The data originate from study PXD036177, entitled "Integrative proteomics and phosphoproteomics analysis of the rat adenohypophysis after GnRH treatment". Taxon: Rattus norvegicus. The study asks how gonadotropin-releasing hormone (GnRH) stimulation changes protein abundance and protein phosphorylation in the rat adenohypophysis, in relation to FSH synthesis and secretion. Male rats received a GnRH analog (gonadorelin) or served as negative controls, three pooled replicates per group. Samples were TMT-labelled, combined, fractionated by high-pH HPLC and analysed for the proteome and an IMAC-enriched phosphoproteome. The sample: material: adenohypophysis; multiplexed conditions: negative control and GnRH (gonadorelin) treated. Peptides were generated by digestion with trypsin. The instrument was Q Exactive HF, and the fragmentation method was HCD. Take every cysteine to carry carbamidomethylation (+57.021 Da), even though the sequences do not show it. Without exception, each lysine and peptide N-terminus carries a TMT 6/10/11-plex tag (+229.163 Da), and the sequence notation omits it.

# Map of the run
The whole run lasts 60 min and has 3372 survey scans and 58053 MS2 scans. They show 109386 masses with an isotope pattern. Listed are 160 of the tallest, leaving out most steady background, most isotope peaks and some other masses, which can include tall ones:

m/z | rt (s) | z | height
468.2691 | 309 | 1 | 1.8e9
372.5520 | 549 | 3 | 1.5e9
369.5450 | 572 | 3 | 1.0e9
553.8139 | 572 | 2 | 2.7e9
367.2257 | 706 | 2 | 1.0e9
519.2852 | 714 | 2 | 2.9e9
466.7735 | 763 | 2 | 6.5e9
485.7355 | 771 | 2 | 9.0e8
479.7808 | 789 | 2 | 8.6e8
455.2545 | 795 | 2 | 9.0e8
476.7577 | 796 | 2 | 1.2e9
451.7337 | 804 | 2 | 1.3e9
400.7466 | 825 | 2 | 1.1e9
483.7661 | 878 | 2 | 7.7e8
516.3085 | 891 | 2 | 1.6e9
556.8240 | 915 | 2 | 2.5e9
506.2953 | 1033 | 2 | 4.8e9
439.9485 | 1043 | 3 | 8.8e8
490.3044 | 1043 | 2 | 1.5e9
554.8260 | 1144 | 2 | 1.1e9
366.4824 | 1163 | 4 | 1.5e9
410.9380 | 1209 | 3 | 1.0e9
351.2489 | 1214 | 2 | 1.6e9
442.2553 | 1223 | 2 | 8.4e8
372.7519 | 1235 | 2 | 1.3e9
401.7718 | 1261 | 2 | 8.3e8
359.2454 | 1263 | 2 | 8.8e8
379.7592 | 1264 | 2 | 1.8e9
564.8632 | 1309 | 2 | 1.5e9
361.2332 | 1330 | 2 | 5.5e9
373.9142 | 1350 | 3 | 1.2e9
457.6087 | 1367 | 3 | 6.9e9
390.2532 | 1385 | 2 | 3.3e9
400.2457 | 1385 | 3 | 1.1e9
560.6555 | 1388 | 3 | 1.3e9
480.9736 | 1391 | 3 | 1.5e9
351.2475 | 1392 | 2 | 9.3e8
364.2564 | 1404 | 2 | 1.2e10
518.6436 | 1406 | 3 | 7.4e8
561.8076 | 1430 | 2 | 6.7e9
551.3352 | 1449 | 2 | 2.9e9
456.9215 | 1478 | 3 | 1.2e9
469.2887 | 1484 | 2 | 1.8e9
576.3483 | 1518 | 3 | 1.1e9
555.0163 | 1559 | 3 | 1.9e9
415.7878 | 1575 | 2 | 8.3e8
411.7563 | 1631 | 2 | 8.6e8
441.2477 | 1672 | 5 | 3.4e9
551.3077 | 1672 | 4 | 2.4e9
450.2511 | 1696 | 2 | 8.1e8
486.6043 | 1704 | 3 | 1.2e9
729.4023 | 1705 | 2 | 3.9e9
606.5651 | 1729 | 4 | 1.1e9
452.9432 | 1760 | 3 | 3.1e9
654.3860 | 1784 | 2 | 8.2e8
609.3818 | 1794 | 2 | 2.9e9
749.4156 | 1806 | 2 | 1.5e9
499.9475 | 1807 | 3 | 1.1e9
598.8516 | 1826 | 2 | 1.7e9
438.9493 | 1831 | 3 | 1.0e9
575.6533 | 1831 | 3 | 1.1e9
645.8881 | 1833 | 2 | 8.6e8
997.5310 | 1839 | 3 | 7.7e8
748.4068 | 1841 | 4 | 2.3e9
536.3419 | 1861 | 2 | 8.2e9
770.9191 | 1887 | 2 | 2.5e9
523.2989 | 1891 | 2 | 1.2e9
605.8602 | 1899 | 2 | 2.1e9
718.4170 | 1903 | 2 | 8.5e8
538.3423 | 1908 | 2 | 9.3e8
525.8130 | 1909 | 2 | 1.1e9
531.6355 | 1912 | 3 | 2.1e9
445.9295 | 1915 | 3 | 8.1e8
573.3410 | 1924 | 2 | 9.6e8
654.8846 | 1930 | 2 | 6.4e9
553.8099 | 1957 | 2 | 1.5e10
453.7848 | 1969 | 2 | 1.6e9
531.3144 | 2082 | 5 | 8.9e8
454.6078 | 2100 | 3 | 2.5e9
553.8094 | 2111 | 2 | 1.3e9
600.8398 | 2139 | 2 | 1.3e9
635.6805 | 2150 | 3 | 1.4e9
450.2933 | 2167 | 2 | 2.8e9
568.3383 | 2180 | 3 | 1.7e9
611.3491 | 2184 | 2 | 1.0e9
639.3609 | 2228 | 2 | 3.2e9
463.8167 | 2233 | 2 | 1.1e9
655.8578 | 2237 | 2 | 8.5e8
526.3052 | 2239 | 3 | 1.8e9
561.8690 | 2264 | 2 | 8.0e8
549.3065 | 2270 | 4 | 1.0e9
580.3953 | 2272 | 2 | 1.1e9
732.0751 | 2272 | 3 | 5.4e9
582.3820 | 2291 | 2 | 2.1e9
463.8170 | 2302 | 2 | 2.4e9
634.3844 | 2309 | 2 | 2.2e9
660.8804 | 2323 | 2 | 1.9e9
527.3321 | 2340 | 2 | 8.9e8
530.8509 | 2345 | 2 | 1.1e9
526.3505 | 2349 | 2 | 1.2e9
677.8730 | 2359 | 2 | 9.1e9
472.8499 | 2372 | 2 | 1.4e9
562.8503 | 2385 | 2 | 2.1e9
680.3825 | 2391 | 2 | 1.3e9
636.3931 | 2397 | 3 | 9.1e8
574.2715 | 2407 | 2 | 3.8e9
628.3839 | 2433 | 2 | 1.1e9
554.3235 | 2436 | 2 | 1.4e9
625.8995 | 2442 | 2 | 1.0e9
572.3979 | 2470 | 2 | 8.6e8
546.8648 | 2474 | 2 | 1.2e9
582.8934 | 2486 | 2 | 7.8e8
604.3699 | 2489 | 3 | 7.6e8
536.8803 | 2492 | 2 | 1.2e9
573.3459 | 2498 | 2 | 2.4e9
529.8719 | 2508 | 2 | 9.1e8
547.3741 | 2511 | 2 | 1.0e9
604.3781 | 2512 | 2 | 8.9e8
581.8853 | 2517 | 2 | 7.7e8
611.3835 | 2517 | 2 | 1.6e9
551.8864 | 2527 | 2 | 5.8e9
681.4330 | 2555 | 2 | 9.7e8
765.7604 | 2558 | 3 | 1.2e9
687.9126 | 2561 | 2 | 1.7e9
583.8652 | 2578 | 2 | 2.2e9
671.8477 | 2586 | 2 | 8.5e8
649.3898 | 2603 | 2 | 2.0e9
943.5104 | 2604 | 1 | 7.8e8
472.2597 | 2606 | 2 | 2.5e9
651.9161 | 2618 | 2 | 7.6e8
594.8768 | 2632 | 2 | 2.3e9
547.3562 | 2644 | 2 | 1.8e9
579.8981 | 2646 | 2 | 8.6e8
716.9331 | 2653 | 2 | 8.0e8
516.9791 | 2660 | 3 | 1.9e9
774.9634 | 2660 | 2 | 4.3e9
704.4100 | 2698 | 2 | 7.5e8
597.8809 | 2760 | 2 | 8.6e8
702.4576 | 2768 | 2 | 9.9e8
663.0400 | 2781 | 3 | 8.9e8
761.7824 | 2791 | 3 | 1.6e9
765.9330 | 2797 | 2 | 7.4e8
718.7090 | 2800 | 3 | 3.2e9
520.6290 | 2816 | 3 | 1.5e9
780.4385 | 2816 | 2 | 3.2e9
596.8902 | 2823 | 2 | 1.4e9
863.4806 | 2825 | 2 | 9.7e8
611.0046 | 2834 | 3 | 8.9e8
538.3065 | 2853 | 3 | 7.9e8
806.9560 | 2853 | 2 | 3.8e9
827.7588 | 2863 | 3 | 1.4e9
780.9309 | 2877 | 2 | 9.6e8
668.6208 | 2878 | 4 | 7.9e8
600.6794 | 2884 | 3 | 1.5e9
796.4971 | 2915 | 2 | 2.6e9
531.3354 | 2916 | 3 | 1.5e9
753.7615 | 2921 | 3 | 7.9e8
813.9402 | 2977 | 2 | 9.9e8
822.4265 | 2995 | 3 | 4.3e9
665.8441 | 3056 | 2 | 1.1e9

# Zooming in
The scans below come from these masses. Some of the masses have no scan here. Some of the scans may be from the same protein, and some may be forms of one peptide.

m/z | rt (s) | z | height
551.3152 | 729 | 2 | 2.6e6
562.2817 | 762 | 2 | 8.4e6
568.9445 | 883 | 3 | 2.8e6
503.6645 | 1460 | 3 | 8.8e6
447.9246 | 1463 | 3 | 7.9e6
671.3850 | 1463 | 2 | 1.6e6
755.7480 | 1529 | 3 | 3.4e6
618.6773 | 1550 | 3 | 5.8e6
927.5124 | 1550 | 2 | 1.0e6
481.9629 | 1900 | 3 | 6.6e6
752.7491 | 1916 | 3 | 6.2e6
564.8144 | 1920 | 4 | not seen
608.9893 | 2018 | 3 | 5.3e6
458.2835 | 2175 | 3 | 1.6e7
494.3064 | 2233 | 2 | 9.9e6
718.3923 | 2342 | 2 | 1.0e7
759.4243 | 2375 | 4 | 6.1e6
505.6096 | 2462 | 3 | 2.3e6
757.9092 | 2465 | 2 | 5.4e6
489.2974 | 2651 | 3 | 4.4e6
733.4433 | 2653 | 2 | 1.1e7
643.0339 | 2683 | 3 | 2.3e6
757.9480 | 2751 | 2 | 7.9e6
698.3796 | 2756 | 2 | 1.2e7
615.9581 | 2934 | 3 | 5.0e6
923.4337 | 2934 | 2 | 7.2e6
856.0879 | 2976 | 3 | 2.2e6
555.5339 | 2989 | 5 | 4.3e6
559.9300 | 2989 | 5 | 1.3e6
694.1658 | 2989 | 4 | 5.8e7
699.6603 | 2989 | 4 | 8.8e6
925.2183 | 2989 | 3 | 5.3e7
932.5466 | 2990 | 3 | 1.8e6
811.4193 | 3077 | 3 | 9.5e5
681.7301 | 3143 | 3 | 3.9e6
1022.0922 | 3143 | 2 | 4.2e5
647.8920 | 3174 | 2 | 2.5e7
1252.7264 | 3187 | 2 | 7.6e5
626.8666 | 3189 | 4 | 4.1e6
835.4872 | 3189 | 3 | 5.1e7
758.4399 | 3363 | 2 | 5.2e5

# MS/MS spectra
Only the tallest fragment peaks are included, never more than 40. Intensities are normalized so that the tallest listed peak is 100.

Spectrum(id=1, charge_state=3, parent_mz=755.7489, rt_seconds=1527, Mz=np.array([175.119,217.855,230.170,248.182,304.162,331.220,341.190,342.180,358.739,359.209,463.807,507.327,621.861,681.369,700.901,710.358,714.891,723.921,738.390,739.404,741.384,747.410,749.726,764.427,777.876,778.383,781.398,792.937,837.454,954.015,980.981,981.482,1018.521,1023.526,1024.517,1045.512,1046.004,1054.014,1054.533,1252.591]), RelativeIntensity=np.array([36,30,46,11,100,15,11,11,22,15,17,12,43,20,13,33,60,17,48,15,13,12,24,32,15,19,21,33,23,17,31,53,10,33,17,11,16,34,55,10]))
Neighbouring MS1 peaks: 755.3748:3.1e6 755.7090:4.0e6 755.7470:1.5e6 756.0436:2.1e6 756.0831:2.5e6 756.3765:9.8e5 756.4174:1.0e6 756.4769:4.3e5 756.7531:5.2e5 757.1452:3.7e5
Hits: {"EKPLSGGDGEVGPPQPSR": "very strong, 99%"}
Source protein: Protein bassoon (Bsn, O88778)
Fragment assignments: 175.119: y1 | 230.170: intact tag | 331.220: a1 | 341.190: y6(2+) | 342.180: y3-NH3 | 358.739: b2(2+) | 359.209: b1 | 463.807: b4(2+) | 507.327: b5(2+) | 621.861: b8(2+) | 681.369: y6 | 714.891: b10(2+) | 738.390: y7 | 764.427: b11(2+) | 792.937: b12(2+) | 837.454: y8 | 954.015: b15(2+) | 1023.526: y10 | 1252.591: y13

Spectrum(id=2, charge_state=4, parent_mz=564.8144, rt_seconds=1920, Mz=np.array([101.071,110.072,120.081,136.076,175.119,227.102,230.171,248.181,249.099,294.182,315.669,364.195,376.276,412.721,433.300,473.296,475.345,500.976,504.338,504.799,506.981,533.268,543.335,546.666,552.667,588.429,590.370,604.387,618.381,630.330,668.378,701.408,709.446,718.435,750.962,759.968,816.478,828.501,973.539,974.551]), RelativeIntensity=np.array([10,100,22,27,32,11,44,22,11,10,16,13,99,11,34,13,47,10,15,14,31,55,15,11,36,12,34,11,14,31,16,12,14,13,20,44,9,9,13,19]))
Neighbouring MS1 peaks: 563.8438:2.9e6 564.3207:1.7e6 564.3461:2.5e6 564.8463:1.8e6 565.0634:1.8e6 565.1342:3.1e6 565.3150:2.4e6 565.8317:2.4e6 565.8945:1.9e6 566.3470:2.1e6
Hits: {"SSEPPPPPPVPEPTNAGK": "strong, 90%"}
Source protein: General transcription factor II-I (Gtf2i, Q5U2Y1)
Fragment assignments: 230.171: intact tag | 294.182: internal PPV | 376.276: y1 | 433.300: y2 | 504.338: y3 | 533.268: b3 | 618.381: y4 | 630.330: b4 | 668.378: y11(2+) | 701.408: y5-H2O | 816.478: y6

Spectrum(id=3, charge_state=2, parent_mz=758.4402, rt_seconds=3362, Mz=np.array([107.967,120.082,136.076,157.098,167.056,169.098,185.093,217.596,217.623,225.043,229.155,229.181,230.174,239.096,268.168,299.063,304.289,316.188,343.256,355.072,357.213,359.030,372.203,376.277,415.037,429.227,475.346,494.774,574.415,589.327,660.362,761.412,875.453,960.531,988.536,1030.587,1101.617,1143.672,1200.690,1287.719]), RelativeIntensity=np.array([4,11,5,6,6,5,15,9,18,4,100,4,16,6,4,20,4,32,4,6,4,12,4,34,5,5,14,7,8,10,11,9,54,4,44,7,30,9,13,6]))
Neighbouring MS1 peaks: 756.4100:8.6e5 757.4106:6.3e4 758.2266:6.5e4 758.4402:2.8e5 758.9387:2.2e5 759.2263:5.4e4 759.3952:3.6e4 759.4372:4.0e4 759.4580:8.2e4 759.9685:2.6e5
Hits: {"IMDATNILVSPL": "very strong, 99%"}
Source protein: Signal transducer and activator of transcription 3 (Stat3, P52631)
Fragment assignments: 157.098: internal SP-CO | 185.093: internal SP | 229.155: y2 | 316.188: y3 | 343.256: b1 | 589.327: b3 | 660.362: b4 | 761.412: b5 | 875.453: b6 | 988.536: b7 | 1101.617: b8 | 1200.690: b9 | 1287.719: b10

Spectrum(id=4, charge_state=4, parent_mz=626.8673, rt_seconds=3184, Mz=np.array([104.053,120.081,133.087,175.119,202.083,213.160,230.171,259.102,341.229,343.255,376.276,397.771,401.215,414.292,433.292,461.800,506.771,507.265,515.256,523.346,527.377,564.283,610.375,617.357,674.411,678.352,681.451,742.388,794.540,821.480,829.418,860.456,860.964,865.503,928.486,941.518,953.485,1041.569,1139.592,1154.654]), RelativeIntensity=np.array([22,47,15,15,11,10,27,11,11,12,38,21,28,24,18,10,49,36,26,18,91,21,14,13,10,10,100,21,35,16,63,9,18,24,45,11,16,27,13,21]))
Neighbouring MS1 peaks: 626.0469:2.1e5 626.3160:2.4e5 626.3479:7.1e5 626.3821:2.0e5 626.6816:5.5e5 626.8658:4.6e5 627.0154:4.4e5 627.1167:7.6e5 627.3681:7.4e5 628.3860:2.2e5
Hits: {"IAIPGLAGAGNSVLLVSNLNPER": "very strong, 99%"}
Source protein: Polypyrimidine tract-binding protein 1 (Ptbp1, Q00438)
Fragment assignments: 175.119: y1 | 202.083: internal NS | 213.160: internal VL | 230.171: intact tag | 259.102: internal GNS | 343.255: b1 | 401.215: y3 | 414.292: b2 | 515.256: y4 | 527.377: b3 | 681.451: b5 | 742.388: y6 | 794.540: b6 | 829.418: y7 | 928.486: y8 | 1041.569: y9 | 1154.654: y10

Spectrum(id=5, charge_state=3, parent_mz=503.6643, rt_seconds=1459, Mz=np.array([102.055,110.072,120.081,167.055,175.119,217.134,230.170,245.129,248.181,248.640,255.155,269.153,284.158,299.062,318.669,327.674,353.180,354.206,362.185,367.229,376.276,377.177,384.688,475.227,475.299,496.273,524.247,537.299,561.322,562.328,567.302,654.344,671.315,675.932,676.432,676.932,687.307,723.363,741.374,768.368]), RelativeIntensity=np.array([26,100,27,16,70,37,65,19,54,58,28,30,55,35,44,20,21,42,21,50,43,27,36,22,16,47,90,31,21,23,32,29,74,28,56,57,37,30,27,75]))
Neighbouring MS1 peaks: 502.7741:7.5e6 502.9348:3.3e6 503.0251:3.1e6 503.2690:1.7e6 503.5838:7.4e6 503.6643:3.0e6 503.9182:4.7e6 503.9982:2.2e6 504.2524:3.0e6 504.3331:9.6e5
Hits: {"QFKSALK": "weak, 55%"}
Fragment assignments: 120.081: Imm-F | 230.170: intact tag | 376.276: y1 | 475.299: b4(2+)
Another precursor seems to contribute: HEASSPFFSDR, 3+, precursor 503.58. Ions: 175.119: y1 | 377.177: y3 | 496.273: b2 | 524.247: y4 | 654.344: b4 | 671.315: y5 | 741.374: b5 | 768.368: y6

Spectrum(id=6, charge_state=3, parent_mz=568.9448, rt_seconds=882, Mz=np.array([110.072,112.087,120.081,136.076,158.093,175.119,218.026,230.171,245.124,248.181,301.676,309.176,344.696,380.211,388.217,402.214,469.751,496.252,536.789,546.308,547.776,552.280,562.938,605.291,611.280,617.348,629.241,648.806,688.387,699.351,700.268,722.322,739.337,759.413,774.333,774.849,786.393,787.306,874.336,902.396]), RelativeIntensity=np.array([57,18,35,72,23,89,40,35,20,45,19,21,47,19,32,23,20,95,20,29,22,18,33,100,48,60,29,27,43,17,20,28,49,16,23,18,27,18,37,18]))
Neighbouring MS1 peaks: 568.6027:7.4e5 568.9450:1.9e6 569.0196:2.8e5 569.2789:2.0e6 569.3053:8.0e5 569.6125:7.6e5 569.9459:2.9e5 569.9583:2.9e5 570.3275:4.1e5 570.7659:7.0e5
Hits: {"RSENSYQDSFSR": "very strong, 99%"}
Source protein: [histone H3]-lysine(4) N-methyltransferase (Setd1a, A0A0G2K6T6)
Fragment assignments: 112.087: Imm-R-NH3 | 120.081: Imm-F | 136.076: Imm-Y | 158.093: y1-NH3 | 175.119: y1 | 230.171: intact tag | 245.124: y2-NH3 | 301.676: b3(2+) | 402.214: b5(2+) | 496.252: y4 | 547.776: b7(2+) | 562.938: prec-H2O(3+) | 605.291: b8(2+) | 611.280: y5 | 648.806: b9(2+) | 739.337: y6 | 786.393: b5-NH3 | 902.396: y7

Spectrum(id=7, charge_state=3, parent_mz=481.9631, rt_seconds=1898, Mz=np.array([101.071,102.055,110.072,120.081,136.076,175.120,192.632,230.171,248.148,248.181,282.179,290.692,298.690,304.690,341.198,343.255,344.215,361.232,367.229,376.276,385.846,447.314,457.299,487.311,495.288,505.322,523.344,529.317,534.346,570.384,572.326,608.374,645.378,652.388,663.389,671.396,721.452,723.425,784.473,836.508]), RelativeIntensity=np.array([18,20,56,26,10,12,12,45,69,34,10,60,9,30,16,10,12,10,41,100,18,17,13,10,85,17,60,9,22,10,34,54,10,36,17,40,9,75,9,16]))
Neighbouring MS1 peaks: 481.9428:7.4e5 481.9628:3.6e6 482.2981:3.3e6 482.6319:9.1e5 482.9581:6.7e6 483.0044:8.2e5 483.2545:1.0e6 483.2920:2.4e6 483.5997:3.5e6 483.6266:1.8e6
Hits: {"HQIIAEFK": "very strong, 99%"}
Source protein: Intraflagellar transport protein 81 homolog (Ift81, P83829)
Fragment assignments: 101.071: Imm-Q | 102.055: Imm-E | 110.072: Imm-H | 120.081: Imm-F | 230.171: intact tag | 248.148: b2(2+) | 304.690: b3(2+) | 361.232: b4(2+) | 367.229: b1 | 376.276: y1 | 495.288: b2 | 523.344: y2 | 608.374: b3 | 652.388: y3 | 721.452: b4 | 723.425: y4 | 836.508: y5
Another precursor seems to contribute: NVEVIESAK, 3+, precursor 482.96. Ions: 447.314: y2 | 534.346: y3 | 572.326: b3 | 663.389: y4 | 671.396: b4 | 784.473: b5

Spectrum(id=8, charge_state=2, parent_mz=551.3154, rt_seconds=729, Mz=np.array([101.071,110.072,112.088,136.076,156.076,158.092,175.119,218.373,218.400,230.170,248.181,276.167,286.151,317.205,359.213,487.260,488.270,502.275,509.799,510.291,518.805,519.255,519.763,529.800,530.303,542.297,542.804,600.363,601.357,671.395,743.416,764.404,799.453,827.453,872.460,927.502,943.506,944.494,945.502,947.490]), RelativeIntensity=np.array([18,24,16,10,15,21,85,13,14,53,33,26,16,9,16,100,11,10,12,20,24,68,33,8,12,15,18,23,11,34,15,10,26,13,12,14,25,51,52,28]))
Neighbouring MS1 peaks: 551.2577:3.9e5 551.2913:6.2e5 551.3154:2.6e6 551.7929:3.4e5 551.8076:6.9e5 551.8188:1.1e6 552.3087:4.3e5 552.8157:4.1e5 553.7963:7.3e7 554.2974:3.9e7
Hits: {"EQLAQQR": "very strong, 98%"}
Source protein: Protein bassoon (Bsn, O88778)
Fragment assignments: 101.071: Imm-Q | 112.088: Imm-R-NH3 | 158.092: y1-NH3 | 175.119: y1 | 230.170: intact tag | 286.151: y2-NH3 | 359.213: b1 | 502.275: y4 | 542.804: prec-NH3(2+) | 600.363: b3 | 671.395: b4 | 743.416: y6 | 799.453: b5 | 927.502: b6

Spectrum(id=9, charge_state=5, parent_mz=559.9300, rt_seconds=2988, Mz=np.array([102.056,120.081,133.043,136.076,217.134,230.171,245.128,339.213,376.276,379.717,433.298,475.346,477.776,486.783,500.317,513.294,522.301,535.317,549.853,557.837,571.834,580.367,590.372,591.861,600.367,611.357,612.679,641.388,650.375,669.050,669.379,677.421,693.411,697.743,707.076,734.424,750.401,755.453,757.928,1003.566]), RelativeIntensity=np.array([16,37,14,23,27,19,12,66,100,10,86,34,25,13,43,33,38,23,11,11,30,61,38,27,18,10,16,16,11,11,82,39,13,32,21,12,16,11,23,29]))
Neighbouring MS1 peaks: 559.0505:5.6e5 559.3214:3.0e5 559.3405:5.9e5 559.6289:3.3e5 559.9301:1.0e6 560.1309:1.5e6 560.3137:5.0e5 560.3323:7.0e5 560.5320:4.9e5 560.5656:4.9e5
Hits: unassigned

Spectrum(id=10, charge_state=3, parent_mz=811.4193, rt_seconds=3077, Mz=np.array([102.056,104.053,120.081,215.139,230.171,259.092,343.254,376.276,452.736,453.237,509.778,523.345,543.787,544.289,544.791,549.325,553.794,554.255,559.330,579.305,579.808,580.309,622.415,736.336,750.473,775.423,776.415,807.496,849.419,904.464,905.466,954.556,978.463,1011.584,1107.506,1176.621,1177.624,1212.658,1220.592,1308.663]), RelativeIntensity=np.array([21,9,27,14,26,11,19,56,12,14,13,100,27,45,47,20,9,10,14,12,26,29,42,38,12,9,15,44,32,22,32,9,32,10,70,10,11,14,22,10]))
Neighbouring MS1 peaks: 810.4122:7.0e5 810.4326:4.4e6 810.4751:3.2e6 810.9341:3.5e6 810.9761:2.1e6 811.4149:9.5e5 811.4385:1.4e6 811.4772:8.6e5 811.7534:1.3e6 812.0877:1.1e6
Hits: {"DFEDIEEIGSGGFGQVFK": "very strong, 99%"}
Source protein: Interferon-induced, double-stranded RNA-activated protein kinase (Eif2ak2, Q63184)
Fragment assignments: 102.056: Imm-E | 120.081: Imm-F | 230.171: intact tag | 259.092: internal EE | 376.276: y1 | 523.345: y2 | 622.415: y3 | 736.336: b4 | 750.473: y4 | 807.496: y5 | 849.419: b5 | 954.556: y6 | 978.463: b6 | 1011.584: y7 | 1107.506: b7 | 1212.658: y10 | 1220.592: b8

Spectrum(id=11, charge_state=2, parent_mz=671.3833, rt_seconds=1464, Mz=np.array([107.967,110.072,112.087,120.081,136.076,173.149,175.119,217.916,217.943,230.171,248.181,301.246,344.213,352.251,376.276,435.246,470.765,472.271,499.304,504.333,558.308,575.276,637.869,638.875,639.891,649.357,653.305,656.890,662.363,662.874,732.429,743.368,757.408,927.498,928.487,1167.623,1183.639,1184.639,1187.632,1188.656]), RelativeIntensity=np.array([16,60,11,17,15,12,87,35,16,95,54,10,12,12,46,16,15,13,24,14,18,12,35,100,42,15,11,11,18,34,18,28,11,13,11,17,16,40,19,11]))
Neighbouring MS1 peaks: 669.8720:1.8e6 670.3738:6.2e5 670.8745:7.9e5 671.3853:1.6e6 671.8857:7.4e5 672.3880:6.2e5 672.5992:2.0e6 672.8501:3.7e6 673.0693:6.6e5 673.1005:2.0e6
Hits: {"NQLFHAVQR": "very strong, 99%"}
Source protein: Intraflagellar transport protein 81 homolog (Ift81, P83829)
Fragment assignments: 110.072: Imm-H | 112.087: Imm-R-NH3 | 120.081: Imm-F | 175.119: y1 | 230.171: intact tag | 344.213: b1 | 435.246: b5(2+) | 470.765: b6(2+) | 472.271: b2 | 662.874: prec-NH3(2+) | 732.429: b4 | 757.408: y6

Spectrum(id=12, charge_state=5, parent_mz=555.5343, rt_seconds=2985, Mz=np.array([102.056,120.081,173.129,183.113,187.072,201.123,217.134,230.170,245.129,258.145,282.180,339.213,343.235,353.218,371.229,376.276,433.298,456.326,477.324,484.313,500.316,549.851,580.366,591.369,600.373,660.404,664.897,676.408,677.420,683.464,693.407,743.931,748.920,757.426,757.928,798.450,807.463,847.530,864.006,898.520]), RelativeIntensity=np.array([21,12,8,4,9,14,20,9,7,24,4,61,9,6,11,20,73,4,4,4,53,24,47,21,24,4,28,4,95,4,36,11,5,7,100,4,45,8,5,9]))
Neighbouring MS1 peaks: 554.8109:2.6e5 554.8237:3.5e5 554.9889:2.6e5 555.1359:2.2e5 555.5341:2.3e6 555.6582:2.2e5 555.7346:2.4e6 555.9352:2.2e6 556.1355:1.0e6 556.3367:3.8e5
Hits: {"KLPSDVTEGEVISLGLPFGK": "very strong, 99%"}
Source protein: Polypyrimidine tract-binding protein 1 (Ptbp1, Q00438)
Fragment assignments: 102.056: Imm-E | 120.081: Imm-F | 173.129: internal VT-CO | 183.113: internal VT-H2O | 187.072: internal EG | 201.123: internal VT | 217.134: internal PF-CO | 230.170: intact tag | 245.129: internal PF | 258.145: internal SLG | 339.213: y4(2+) | 371.229: internal ISLG | 376.276: y1 | 433.298: y2 | 500.316: b5(2+) | 549.851: b6(2+) | 580.366: y3 | 591.369: b7-H2O(2+) | 600.373: b7(2+) | 664.897: b8(2+) | 677.420: y4 | 693.407: b9(2+) | 748.920: b10-H2O(2+) | 757.928: b10(2+) | 798.450: b11-H2O(2+) | 807.463: b11(2+) | 847.530: y6 | 864.006: b12(2+) | 898.520: b13-H2O(2+)

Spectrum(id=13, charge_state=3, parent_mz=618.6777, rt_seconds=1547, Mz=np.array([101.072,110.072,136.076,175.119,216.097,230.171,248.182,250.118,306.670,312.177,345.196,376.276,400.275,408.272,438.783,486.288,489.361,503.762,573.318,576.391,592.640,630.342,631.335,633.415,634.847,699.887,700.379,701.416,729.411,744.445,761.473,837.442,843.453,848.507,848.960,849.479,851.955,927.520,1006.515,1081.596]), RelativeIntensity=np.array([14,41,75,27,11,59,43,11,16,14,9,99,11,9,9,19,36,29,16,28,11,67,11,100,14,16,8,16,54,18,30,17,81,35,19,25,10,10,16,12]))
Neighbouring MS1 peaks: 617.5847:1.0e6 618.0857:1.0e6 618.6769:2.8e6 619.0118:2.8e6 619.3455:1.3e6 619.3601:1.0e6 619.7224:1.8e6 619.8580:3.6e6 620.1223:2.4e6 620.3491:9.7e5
Hits: {"GAQSGVNYSQGSLK": "very strong, 99%"}
Source protein: Quinone oxidoreductase-like protein 2 (B0BNC9)
Fragment assignments: 101.072: Imm-Q | 136.076: Imm-Y | 216.097: internal QS | 230.171: intact tag | 376.276: y1 | 486.288: b3 | 489.361: y2 | 573.318: b4 | 576.391: y3 | 630.342: b5 | 633.415: y4 | 701.416: a6 | 729.411: b6 | 744.445: y5-NH3 | 761.473: y5 | 843.453: b7 | 848.507: y6 | 1006.515: b8

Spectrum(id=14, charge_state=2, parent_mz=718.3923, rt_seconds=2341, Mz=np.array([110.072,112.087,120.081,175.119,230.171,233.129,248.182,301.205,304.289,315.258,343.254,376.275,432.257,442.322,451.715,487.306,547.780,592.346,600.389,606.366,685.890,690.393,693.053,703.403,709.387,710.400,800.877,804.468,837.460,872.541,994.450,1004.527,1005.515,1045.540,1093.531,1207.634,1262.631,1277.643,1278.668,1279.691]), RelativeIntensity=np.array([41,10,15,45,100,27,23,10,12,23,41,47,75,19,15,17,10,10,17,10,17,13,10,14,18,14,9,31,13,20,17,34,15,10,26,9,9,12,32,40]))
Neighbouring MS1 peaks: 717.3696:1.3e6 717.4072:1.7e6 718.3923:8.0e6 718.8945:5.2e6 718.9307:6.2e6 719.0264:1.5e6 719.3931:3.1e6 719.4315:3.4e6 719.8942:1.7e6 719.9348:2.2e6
Hits: {"IVSSSWDGSLR": "strong, 90%"}
Source protein: DDB1- and CUL4-associated factor 11 (Dcaf11, Q5M9G8)
Fragment assignments: 112.087: Imm-R-NH3 | 175.119: y1 | 230.171: intact tag | 315.258: a1 | 343.254: b1 | 432.257: y4 | 442.322: b2 | 709.387: prec-H2O(2+) | 1004.527: b7 | 1093.531: y10

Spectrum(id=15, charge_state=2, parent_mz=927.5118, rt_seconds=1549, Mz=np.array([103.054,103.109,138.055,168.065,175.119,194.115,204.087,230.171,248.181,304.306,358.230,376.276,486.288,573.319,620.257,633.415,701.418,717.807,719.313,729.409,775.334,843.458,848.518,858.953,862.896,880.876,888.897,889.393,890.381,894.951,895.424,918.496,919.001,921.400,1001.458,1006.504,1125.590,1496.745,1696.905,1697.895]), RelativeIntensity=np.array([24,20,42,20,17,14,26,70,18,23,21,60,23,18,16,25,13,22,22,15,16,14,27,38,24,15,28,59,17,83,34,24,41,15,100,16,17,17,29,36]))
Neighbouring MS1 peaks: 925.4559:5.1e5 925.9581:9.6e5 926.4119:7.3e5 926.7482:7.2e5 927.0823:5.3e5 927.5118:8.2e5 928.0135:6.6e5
Same neutral mass as scan 13, at another charge and at about the same time. The peaks in common include scan 13's b3, b4, b6, b7, b8, y1 and y4.
Hits: {"GAQSGVNYSQGSLK": "very strong, 99%"}
Source protein: Quinone oxidoreductase-like protein 2 (B0BNC9)
Fragment assignments: 230.171: intact tag | 358.230: b2 | 376.276: y1 | 486.288: b3 | 573.319: b4 | 633.415: y4 | 701.418: a6 | 729.409: b6 | 843.458: b7 | 918.496: prec-H2O(2+) | 919.001: prec-NH3(2+) | 1006.504: b8

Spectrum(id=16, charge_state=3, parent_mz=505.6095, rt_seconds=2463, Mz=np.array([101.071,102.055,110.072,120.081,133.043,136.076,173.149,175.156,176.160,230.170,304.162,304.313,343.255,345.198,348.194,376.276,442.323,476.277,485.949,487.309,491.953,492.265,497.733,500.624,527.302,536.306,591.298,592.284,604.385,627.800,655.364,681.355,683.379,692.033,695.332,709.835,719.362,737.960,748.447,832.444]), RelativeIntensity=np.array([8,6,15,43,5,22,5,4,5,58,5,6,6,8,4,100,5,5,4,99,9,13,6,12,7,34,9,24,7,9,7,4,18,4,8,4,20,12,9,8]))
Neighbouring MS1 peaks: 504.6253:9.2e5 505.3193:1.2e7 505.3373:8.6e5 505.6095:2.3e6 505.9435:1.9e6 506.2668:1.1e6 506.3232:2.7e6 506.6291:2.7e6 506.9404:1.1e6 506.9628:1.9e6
Hits: {"M[+15.9949]VDQLFCK": "very strong, 99%"}
Source protein: General transcription factor II-I (Gtf2i, Q5U2Y1)
Fragment assignments: 101.071: Imm-Q | 120.081: Imm-F | 133.043: Imm-C(cam) | 230.170: intact tag | 376.276: y1 | 476.277: b2 | 527.302: b3-CH4SO | 536.306: y2 | 591.298: b3 | 655.364: b4-CH4SO | 683.379: y3 | 719.362: b4 | 832.444: b5

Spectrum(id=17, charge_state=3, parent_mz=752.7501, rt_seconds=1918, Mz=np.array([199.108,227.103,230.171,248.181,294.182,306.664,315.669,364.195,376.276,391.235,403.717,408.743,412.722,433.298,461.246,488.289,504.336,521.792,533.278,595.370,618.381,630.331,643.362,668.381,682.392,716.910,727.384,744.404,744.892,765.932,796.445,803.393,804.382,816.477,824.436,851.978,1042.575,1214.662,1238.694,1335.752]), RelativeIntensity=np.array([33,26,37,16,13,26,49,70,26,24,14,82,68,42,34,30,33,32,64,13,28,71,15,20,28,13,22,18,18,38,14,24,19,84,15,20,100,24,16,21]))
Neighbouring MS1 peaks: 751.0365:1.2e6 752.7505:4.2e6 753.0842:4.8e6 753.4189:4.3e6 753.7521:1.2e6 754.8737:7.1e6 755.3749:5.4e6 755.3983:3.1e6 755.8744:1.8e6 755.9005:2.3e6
The same neutral mass as scan 2, at another charge and at about the same time. Recurring here: that scan's b3, b4, y1, y2, y3, y4, y6 and y11(2+).
Hits: {"SSEPPPPPPVPEPTNAGK": "very strong, 99%"}
Source protein: General transcription factor II-I (Gtf2i, Q5U2Y1)
Fragment assignments: 199.108: internal PT | 227.103: internal EP | 230.171: intact tag | 294.182: internal PPV | 376.276: y1 | 391.235: internal PPPV | 408.743: y6(2+) | 433.298: y2 | 488.289: internal PPPPV | 504.336: y3 | 521.792: y8(2+) | 533.278: b3 | 618.381: y4 | 630.331: b4 | 668.381: y11(2+) | 716.910: y12(2+) | 727.384: b5 | 796.445: a6 | 816.477: y6 | 824.436: b6 | 1042.575: y8 | 1214.662: b10 | 1238.694: y10 | 1335.752: y11

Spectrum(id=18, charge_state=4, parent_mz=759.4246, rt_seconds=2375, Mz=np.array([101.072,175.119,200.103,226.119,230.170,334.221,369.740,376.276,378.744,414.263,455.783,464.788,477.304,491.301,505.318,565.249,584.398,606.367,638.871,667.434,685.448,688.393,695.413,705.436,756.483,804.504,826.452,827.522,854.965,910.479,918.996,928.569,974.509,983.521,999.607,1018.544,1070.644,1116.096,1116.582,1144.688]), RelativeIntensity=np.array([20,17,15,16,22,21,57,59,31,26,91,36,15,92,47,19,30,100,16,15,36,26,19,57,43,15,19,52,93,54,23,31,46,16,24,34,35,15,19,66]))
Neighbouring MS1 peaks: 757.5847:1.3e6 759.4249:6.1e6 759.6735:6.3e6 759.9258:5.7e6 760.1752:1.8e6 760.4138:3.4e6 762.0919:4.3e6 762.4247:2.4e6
Hits: {"LLQTAATAAQQGGQANHPTAAVVTEK": "very strong, 99%"}
Source protein: Signal transducer and activator of transcription 3 (Stat3, P52631)
Fragment assignments: 101.072: Imm-Q | 200.103: internal AQ | 230.170: intact tag | 376.276: y1 | 464.788: y7-H2O(2+) | 505.318: y2 | 584.398: b3 | 606.367: y3 | 667.434: b4-H2O | 685.448: b4 | 705.436: y4 | 756.483: b5 | 804.504: y5 | 826.452: y14(2+) | 827.522: b6 | 854.965: y15(2+) | 910.479: y16-NH3(2+) | 918.996: y16(2+) | 928.569: b7 | 974.509: y17-NH3(2+) | 999.607: b8 | 1018.544: y18(2+) | 1070.644: b9 | 1116.096: b21(2+) | 1144.688: y9

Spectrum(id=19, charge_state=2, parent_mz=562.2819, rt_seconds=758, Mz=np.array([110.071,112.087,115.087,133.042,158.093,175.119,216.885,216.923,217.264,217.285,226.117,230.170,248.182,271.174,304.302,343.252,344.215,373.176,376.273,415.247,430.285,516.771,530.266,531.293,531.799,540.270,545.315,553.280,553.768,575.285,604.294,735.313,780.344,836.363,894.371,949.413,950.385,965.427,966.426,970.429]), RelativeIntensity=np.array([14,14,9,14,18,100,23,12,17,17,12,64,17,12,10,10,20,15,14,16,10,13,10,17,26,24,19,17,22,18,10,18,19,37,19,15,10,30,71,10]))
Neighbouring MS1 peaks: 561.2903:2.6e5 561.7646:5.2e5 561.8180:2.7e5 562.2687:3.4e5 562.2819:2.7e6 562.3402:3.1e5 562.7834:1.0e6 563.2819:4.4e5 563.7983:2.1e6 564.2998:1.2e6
Hits: {"NACCTLR": "very strong, 98%"}
Source protein: Polypyrimidine tract-binding protein 1 (Ptbp1, Q00438) (or a close relative)
Fragment assignments: 112.087: Imm-R-NH3 | 133.042: Imm-C(cam) | 158.093: y1-NH3 | 175.119: y1 | 230.170: intact tag | 271.174: y2-NH3 | 344.215: b1 | 415.247: b2 | 553.280: prec-H2O(2+) | 553.768: prec-NH3(2+) | 575.285: b3 | 735.313: b4 | 780.344: y6 | 836.363: b5

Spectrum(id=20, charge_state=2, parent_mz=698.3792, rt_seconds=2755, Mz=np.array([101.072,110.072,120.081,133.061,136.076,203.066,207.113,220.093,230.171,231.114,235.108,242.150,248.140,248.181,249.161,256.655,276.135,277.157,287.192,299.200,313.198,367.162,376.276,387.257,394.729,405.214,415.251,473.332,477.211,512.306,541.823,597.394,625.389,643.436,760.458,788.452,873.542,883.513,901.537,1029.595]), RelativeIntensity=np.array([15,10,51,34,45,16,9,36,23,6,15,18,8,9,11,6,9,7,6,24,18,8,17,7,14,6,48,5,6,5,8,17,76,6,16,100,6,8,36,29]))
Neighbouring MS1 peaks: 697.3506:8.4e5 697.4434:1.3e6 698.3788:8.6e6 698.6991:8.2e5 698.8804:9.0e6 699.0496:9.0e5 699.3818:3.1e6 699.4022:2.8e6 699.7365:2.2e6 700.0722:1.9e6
Hits: {"GQPIYIQFSN": "very strong, 99%"}
Source protein: Polypyrimidine tract-binding protein 1 (Ptbp1, Q00438)
Fragment assignments: 101.072: Imm-Q | 120.081: Imm-F | 133.061: y1 | 136.076: Imm-Y | 203.066: y2-NH3 | 207.113: internal FS-CO | 220.093: y2 | 230.171: intact tag | 235.108: internal FS | 242.150: internal IQ | 248.140: internal QF-CO | 249.161: internal IY-CO | 276.135: internal QF | 277.157: internal IY | 287.192: b1 | 367.162: y3 | 387.257: a2 | 405.214: internal YIQ | 415.251: b2 | 477.211: y4-H2O | 512.306: b3 | 597.394: a4 | 625.389: b4 | 760.458: a5 | 788.452: b5 | 873.542: a6 | 901.537: b6 | 1029.595: b7

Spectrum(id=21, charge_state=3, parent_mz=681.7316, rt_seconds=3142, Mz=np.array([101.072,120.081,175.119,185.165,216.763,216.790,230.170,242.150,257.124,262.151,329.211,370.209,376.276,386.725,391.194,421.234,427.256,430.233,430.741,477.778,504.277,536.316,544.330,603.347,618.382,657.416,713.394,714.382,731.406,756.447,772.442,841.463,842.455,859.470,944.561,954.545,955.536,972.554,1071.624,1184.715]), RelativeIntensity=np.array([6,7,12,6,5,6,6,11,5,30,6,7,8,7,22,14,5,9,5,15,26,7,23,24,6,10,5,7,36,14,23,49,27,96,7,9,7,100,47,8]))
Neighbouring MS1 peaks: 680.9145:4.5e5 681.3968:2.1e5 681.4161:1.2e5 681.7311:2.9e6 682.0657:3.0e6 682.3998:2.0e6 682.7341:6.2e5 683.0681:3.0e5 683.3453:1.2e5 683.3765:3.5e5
Hits: {"TVNLDSLVLQQVLESR": "strong, 90%"}
Source protein: Gasdermin E (Gsdme, F1MAG0)
Fragment assignments: 101.072: Imm-Q | 175.119: y1 | 230.170: intact tag | 242.150: internal LQ | 257.124: internal QQ | 262.151: y2 | 370.209: internal LQQ | 391.194: y3 | 421.234: y7-H2O(2+) | 430.233: y7(2+) | 477.778: y8-H2O(2+) | 504.277: y4 | 536.316: y9(2+) | 544.330: b3 | 603.347: y5 | 657.416: b4 | 713.394: y6-H2O | 714.382: y6-NH3 | 731.406: y6 | 772.442: b5 | 841.463: b6-H2O | 842.455: b6-NH3 | 859.470: b6 | 944.561: a7 | 954.545: b7-H2O | 955.536: b7-NH3 | 972.554: b7 | 1071.624: b8 | 1184.715: b9

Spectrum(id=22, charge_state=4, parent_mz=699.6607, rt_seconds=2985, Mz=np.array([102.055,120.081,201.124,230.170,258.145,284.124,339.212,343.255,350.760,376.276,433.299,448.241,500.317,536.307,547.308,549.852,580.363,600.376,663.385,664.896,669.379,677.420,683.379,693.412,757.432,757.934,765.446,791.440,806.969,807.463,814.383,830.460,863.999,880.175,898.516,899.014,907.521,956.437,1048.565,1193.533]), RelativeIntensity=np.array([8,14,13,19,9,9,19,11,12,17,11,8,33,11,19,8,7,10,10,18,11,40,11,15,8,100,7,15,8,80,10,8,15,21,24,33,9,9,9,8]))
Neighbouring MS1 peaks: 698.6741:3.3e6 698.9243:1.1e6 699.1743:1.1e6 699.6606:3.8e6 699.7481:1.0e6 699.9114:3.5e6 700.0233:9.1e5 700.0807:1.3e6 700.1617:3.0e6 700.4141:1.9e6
Hits: not identified

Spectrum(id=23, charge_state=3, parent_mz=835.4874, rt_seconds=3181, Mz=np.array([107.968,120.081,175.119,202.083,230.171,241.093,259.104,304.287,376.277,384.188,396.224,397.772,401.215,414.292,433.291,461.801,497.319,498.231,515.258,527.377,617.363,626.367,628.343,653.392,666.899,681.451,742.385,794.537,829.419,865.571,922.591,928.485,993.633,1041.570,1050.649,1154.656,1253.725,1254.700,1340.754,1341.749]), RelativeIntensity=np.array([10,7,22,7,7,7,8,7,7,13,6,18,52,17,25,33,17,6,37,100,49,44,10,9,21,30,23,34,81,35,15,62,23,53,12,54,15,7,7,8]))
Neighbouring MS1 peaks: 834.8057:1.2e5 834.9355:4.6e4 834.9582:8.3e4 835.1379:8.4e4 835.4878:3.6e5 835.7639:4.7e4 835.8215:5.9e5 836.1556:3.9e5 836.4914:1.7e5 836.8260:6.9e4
Same neutral mass as scan 4, in a different charge state and at about the same time. The peaks in common include scan 4's y1, y3, y4, y6, y7, y8, y9 and y10.
Hits: {"IAIPGLAGAGNSVLLVSNLNPER": "very strong, 99%"}
Source protein: Polypyrimidine tract-binding protein 1 (Ptbp1, Q00438)
Fragment assignments: 175.119: y1 | 202.083: internal NS | 230.171: intact tag | 241.093: internal GNS-H2O | 259.104: internal GNS | 384.188: y3-NH3 | 396.224: internal PGLAG | 401.215: y3 | 414.292: b2 | 498.231: y4-NH3 | 515.258: y4 | 527.377: b3 | 628.343: y5 | 681.451: b5 | 742.385: y6 | 794.537: b6 | 829.419: y7 | 865.571: b7 | 922.591: b8 | 928.485: y8 | 993.633: b9 | 1041.570: y9 | 1050.649: b10 | 1154.656: y10 | 1253.725: y11 | 1340.754: y12 | 1341.749: y12 iso1

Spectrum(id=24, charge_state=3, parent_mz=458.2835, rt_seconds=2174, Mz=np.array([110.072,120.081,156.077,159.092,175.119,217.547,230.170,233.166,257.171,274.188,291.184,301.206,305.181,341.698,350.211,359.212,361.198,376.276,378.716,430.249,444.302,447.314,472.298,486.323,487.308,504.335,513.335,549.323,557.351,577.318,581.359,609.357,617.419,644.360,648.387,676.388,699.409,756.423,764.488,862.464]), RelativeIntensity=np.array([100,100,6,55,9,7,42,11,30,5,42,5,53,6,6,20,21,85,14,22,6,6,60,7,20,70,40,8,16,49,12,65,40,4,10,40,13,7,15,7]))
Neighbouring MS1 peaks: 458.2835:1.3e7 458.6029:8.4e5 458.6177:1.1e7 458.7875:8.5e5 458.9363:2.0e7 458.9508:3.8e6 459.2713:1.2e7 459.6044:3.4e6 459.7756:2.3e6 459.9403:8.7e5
Hits: {"ELHFLQK": "very strong, 99%"}
Source protein: Intraflagellar transport protein 81 homolog (Ift81, P83829)
Fragment assignments: 110.072: Imm-H | 120.081: Imm-F | 230.170: intact tag | 305.181: b3(2+) | 359.212: b1 | 376.276: y1 | 378.716: b4(2+) | 444.302: a2 | 472.298: b2 | 486.323: y2-H2O | 487.308: y2-NH3 | 504.335: y2 | 581.359: a3 | 609.357: b3 | 617.419: y3 | 756.423: b4 | 764.488: y4

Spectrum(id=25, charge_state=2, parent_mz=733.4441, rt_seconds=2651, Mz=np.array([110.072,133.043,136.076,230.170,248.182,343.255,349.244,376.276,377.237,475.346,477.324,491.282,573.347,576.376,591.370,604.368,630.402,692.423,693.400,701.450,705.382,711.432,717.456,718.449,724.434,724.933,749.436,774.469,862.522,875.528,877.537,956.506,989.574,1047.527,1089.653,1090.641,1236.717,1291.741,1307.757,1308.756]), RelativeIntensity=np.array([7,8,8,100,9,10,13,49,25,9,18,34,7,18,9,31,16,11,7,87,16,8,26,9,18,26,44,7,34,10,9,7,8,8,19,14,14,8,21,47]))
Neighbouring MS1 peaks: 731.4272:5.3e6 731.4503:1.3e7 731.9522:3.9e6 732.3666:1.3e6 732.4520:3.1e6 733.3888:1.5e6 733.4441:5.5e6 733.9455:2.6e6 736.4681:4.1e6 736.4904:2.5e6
Hits: {"FNILGTNTK": "very strong, 99%"}
Source protein: Signal transducer and activator of transcription 3 (Stat3, P52631)
Fragment assignments: 230.170: intact tag | 349.244: a1 | 376.276: y1 | 377.237: b1 | 477.324: y2 | 491.282: b2 | 573.347: y3-H2O | 576.376: a3 | 591.370: y3 | 604.368: b3 | 692.423: y4 | 717.456: b4 | 724.434: prec-H2O(2+) | 724.933: prec-NH3(2+) | 749.436: y5 | 774.469: b5 | 862.522: y6 | 875.528: b6 | 989.574: b7 | 1089.653: y8

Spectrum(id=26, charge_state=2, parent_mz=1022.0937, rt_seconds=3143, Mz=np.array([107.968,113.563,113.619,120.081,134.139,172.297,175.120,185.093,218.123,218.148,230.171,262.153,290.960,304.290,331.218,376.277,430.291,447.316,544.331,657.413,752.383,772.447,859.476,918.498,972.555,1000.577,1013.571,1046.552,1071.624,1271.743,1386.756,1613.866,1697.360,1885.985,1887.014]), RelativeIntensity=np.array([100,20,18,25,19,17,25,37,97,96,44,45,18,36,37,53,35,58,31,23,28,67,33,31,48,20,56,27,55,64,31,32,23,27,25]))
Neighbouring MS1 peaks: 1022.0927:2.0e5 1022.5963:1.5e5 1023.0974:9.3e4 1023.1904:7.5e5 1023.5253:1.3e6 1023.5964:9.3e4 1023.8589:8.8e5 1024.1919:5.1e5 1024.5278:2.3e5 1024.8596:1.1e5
The same neutral mass as scan 21, at another charge and at about the same time. Recurring here: that scan's b3, b4, b5, b6, b7, b8, y1 and y2.
Hits: {"TVNLDSLVLQQVLESR": "strong, 90%"}
Source protein: Gasdermin E (Gsdme, F1MAG0)
Fragment assignments: 175.120: y1 | 230.171: intact tag | 262.153: y2 | 331.218: b1 | 430.291: b2 | 544.331: b3 | 657.413: b4 | 772.447: b5 | 859.476: b6 | 972.555: b7 | 1013.571: prec-NH3(2+) | 1071.624: b8 | 1271.743: y11 | 1386.756: y12 | 1613.866: y14

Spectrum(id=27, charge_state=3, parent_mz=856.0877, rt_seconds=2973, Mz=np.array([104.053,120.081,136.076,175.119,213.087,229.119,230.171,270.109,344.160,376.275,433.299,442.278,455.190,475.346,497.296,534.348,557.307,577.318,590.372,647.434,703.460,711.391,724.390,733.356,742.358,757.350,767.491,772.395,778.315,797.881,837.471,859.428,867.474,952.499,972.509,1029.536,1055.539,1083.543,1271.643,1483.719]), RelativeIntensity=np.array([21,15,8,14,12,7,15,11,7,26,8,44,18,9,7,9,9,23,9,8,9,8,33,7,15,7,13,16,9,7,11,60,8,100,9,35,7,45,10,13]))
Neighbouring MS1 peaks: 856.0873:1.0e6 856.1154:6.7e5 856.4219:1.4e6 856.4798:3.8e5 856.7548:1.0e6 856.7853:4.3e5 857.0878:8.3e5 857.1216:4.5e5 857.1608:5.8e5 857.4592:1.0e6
Hits: {"EFAFLDMPDGGQGISSQDGPLR": "very strong, 99%"}
Source protein: Gasdermin E (Gsdme, F1MAG0)
Fragment assignments: 104.053: Imm-M | 120.081: Imm-F | 175.119: y1 | 213.087: internal PD | 229.119: internal LD | 230.171: intact tag | 270.109: internal PDG | 442.278: y4 | 455.190: internal PDGGQ | 557.307: y5 | 577.318: b3 | 724.390: b4 | 733.356: y15-H2O(2+) | 742.358: y15(2+) | 772.395: y7 | 837.471: b5 | 859.428: y8 | 952.499: b6 | 972.509: y9 | 1029.536: y10 | 1055.539: a7 | 1083.543: b7 | 1271.643: y13 | 1483.719: y15

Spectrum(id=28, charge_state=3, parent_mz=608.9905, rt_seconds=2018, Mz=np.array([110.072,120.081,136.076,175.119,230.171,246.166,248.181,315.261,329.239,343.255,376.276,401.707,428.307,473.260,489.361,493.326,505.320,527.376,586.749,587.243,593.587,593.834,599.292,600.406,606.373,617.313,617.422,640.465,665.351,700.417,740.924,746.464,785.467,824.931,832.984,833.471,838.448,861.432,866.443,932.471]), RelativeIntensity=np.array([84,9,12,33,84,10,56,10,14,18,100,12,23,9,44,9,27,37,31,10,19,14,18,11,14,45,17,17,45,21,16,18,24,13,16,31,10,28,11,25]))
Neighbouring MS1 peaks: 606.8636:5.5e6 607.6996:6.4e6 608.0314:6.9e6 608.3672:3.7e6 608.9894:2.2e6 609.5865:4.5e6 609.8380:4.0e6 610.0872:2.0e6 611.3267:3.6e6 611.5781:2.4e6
Hits: {"QDGSPFAM[+15.9949]EQIK": "very strong, 99%"}
Source protein: 3-hydroxyisobutyryl-CoA hydrolase, mitochondrial (Hibch, Q5XIE6)
Fragment assignments: 120.081: Imm-F | 230.171: intact tag | 376.276: y1 | 473.260: b2 | 489.361: y2 | 599.292: b4-H2O | 617.313: b4 | 617.422: y3 | 746.464: y4 | 861.432: b6 | 932.471: b7

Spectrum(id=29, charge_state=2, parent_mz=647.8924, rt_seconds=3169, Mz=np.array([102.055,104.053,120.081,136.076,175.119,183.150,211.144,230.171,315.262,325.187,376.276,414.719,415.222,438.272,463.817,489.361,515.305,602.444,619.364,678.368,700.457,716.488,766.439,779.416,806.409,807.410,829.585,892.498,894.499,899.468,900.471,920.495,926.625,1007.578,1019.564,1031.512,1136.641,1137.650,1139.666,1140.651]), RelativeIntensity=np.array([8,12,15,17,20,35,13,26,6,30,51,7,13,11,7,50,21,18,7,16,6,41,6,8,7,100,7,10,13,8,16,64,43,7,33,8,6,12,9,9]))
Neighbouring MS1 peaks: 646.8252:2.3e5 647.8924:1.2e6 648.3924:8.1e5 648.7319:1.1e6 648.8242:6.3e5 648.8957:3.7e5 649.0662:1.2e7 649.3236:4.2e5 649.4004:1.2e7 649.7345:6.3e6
Hits: {"IEFFQLLR": "strong, 90%"}
Source protein: Interferon-induced, double-stranded RNA-activated protein kinase (Eif2ak2, Q63184)
Fragment assignments: 102.055: Imm-E | 120.081: Imm-F | 175.119: y1 | 230.171: intact tag | 315.262: a1 | 619.364: b3 | 766.439: b4 | 894.499: b5 | 1007.578: b6

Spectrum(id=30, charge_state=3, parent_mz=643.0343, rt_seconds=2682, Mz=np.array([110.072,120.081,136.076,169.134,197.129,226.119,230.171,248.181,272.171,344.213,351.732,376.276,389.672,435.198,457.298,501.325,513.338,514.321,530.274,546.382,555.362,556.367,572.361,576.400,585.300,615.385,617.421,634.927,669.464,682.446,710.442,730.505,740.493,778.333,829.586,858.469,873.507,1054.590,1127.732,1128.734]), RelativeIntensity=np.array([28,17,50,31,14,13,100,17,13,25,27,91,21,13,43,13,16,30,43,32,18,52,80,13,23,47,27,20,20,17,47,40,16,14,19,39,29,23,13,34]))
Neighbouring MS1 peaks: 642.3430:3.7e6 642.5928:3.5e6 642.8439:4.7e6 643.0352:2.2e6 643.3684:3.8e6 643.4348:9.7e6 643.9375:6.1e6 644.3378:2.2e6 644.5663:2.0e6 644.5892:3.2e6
Hits: {"QVGPVYPVTSDIAVPR": "strong, 90%"}
Source protein: E3 ubiquitin-protein ligase (Dtx2, A6J094)
Fragment assignments: 136.076: Imm-Y | 230.171: intact tag | 272.171: y2 | 457.298: b2 | 514.321: b3 | 555.362: y5 | 682.446: a5 | 710.442: b5 | 858.469: y8 | 873.507: b6 | 1054.590: y10
Another precursor seems to contribute: NLVLAGIK, 2+, precursor 643.43. Ions: 376.276: y1 | 546.382: y3 | 556.367: b3 | 617.421: y4 | 730.505: y5 | 740.493: b5

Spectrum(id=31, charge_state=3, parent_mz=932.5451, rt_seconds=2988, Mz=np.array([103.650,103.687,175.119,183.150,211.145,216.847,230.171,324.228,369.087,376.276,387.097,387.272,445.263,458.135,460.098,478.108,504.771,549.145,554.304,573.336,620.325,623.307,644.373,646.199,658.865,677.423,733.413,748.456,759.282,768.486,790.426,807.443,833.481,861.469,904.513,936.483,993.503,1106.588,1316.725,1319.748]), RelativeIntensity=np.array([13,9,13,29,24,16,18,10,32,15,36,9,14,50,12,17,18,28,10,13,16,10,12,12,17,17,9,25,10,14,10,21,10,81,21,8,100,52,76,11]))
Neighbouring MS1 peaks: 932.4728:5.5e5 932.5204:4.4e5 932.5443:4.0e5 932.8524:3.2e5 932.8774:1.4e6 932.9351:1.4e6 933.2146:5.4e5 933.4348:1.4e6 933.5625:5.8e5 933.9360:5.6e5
Hits: {"KLPSDVTEGEVISLGLPFGK + a sodium ion in place of a proton (+21.982 Da) (site open)": "weak, 40%", "RLVSQEAWSKLQQYFPK": "very weak, 15%"}
More than one peptide fits the precursor and some of the fragments.
Source protein: Polypyrimidine tract-binding protein 1 (Ptbp1, Q00438), if the peptide is right
Fragment assignments under the best match: 230.171: intact tag | 376.276: y1 | 677.423: y4 | 790.426: y13-NH3(2+)

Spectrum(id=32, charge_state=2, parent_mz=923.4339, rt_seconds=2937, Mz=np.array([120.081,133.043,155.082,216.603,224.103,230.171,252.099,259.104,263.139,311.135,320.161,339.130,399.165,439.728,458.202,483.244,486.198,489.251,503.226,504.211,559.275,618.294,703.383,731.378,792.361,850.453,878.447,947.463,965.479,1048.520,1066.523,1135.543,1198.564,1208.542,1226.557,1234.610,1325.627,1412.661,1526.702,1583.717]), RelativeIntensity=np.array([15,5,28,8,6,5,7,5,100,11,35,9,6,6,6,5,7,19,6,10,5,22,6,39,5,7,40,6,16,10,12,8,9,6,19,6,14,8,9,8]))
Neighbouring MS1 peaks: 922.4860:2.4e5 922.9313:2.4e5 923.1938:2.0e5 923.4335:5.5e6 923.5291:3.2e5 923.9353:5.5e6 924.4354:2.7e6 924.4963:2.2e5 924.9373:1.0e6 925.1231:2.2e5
Hits: {"GSDELFSTCVSNGPF": "very strong, 99%"}
Source protein: Polypyrimidine tract-binding protein 1 (Ptbp1, Q00438)
Fragment assignments: 120.081: Imm-F | 133.043: Imm-C(cam) | 155.082: internal GP | 230.171: intact tag | 259.104: internal SNG | 263.139: y2 | 320.161: y3 | 489.251: b3 | 503.226: y5-H2O | 504.211: y5-NH3 | 618.294: b4 | 703.383: a5 | 731.378: b5 | 850.453: a6 | 878.447: b6 | 947.463: b7-H2O | 965.479: b7 | 1048.520: b8-H2O | 1066.523: b8 | 1198.564: a9 | 1208.542: b9-H2O | 1226.557: b9 | 1325.627: b10 | 1412.661: b11 | 1526.702: b12 | 1583.717: b13

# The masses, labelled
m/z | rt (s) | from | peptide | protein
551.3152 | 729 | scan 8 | EQLAQQR | Bsn
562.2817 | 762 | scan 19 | NACCTLR | Ptbp1 (or a close relative)
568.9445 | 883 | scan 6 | RSENSYQDSFSR | Setd1a
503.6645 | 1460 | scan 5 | QFKSALK (uncertain) | -
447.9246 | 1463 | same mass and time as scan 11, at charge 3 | NQLFHAVQR | Ift81
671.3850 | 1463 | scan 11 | NQLFHAVQR | Ift81
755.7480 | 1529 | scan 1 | EKPLSGGDGEVGPPQPSR | Bsn
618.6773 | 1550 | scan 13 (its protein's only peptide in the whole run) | GAQSGVNYSQGSLK | Quinone oxidoreductase-like protein 2 (B0BNC9) (rests on one peptide)
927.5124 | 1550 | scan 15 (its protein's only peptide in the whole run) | GAQSGVNYSQGSLK | Quinone oxidoreductase-like protein 2 (B0BNC9) (rests on one peptide)
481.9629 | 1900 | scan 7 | HQIIAEFK | Ift81
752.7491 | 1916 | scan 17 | SSEPPPPPPVPEPTNAGK | Gtf2i
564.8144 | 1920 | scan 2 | SSEPPPPPPVPEPTNAGK | Gtf2i
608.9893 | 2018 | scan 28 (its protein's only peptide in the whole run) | QDGSPFAM[+15.9949]EQIK | Hibch (rests on one peptide)
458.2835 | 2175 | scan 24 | ELHFLQK | Ift81
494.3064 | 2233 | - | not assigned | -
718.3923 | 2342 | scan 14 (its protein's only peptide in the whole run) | IVSSSWDGSLR | Dcaf11 (rests on one peptide)
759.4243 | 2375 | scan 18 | LLQTAATAAQQGGQANHPTAAVVTEK | Stat3
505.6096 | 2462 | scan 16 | M[+15.9949]VDQLFCK | Gtf2i
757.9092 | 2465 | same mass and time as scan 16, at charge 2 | M[+15.9949]VDQLFCK | Gtf2i
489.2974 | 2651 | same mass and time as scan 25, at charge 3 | FNILGTNTK | Stat3
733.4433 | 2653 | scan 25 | FNILGTNTK | Stat3
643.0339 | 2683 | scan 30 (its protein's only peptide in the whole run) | QVGPVYPVTSDIAVPR | Dtx2 (rests on one peptide)
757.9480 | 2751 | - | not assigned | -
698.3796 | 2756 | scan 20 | GQPIYIQFSN | Ptbp1
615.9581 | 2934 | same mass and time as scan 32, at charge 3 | GSDELFSTCVSNGPF | Ptbp1
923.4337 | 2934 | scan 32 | GSDELFSTCVSNGPF | Ptbp1
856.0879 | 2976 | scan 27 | EFAFLDMPDGGQGISSQDGPLR | Gsdme
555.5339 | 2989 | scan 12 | KLPSDVTEGEVISLGLPFGK | Ptbp1
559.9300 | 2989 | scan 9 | not assigned | -
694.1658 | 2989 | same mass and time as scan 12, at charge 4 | KLPSDVTEGEVISLGLPFGK | Ptbp1
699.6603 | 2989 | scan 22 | not assigned | -
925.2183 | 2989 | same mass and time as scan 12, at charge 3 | KLPSDVTEGEVISLGLPFGK | Ptbp1
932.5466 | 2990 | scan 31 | KLPSDVTEGEVISLGLPFGK plus a sodium ion in place of a proton (+21.982 Da), site not determined (only a guess) | Ptbp1, if the peptide is right
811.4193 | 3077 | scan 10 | DFEDIEEIGSGGFGQVFK | Eif2ak2
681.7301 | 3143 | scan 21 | TVNLDSLVLQQVLESR | Gsdme
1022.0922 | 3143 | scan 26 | TVNLDSLVLQQVLESR | Gsdme
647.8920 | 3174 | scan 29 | IEFFQLLR | Eif2ak2
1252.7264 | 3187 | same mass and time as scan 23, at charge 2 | IAIPGLAGAGNSVLLVSNLNPER | Ptbp1
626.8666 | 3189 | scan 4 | IAIPGLAGAGNSVLLVSNLNPER | Ptbp1
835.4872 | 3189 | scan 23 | IAIPGLAGAGNSVLLVSNLNPER | Ptbp1
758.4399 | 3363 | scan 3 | IMDATNILVSPL | Stat3

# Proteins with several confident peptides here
- Scans 1 and 8: 2 peptides of Protein bassoon (Bsn, O88778). These scans cover residues 1444-1461 and 2437-2443 of its 3938 residues.
- Scans 2, 16 and 17: 2 peptides of General transcription factor II-I (Gtf2i, Q5U2Y1). These scans cover residues 307-324 and 450-457 of its 979 residues.
- Scans 3, 18 and 25: 3 peptides of Signal transducer and activator of transcription 3 (Stat3, P52631). These scans cover residues 115-140, 384-392 and 659-670 of its 770 residues.
- Scans 4, 12, 19, 20, 23 and 32: 5 peptides of Polypyrimidine tract-binding protein 1 (Ptbp1, Q00438). These scans cover residues 15-29, 64-83, 122-131, 247-253 and 351-373 of its 556 residues. 1 of the peptides could also come from a close relative. Scan 31 may belong here too.
- Scans 7, 11 and 24: 3 peptides of Intraflagellar transport protein 81 homolog (Ift81, P83829). These scans cover residues 231-239, 291-297 and 415-422 of its 675 residues.
- Scans 10 and 29: 2 peptides of Interferon-induced, double-stranded RNA-activated protein kinase (Eif2ak2, Q63184). These scans cover residues 235-252 and 453-460 of its 513 residues.
- Scans 21, 26 and 27: 2 peptides of Gasdermin E (Gsdme, F1MAG0). These scans cover residues 136-151 and 262-283 of its 513 residues.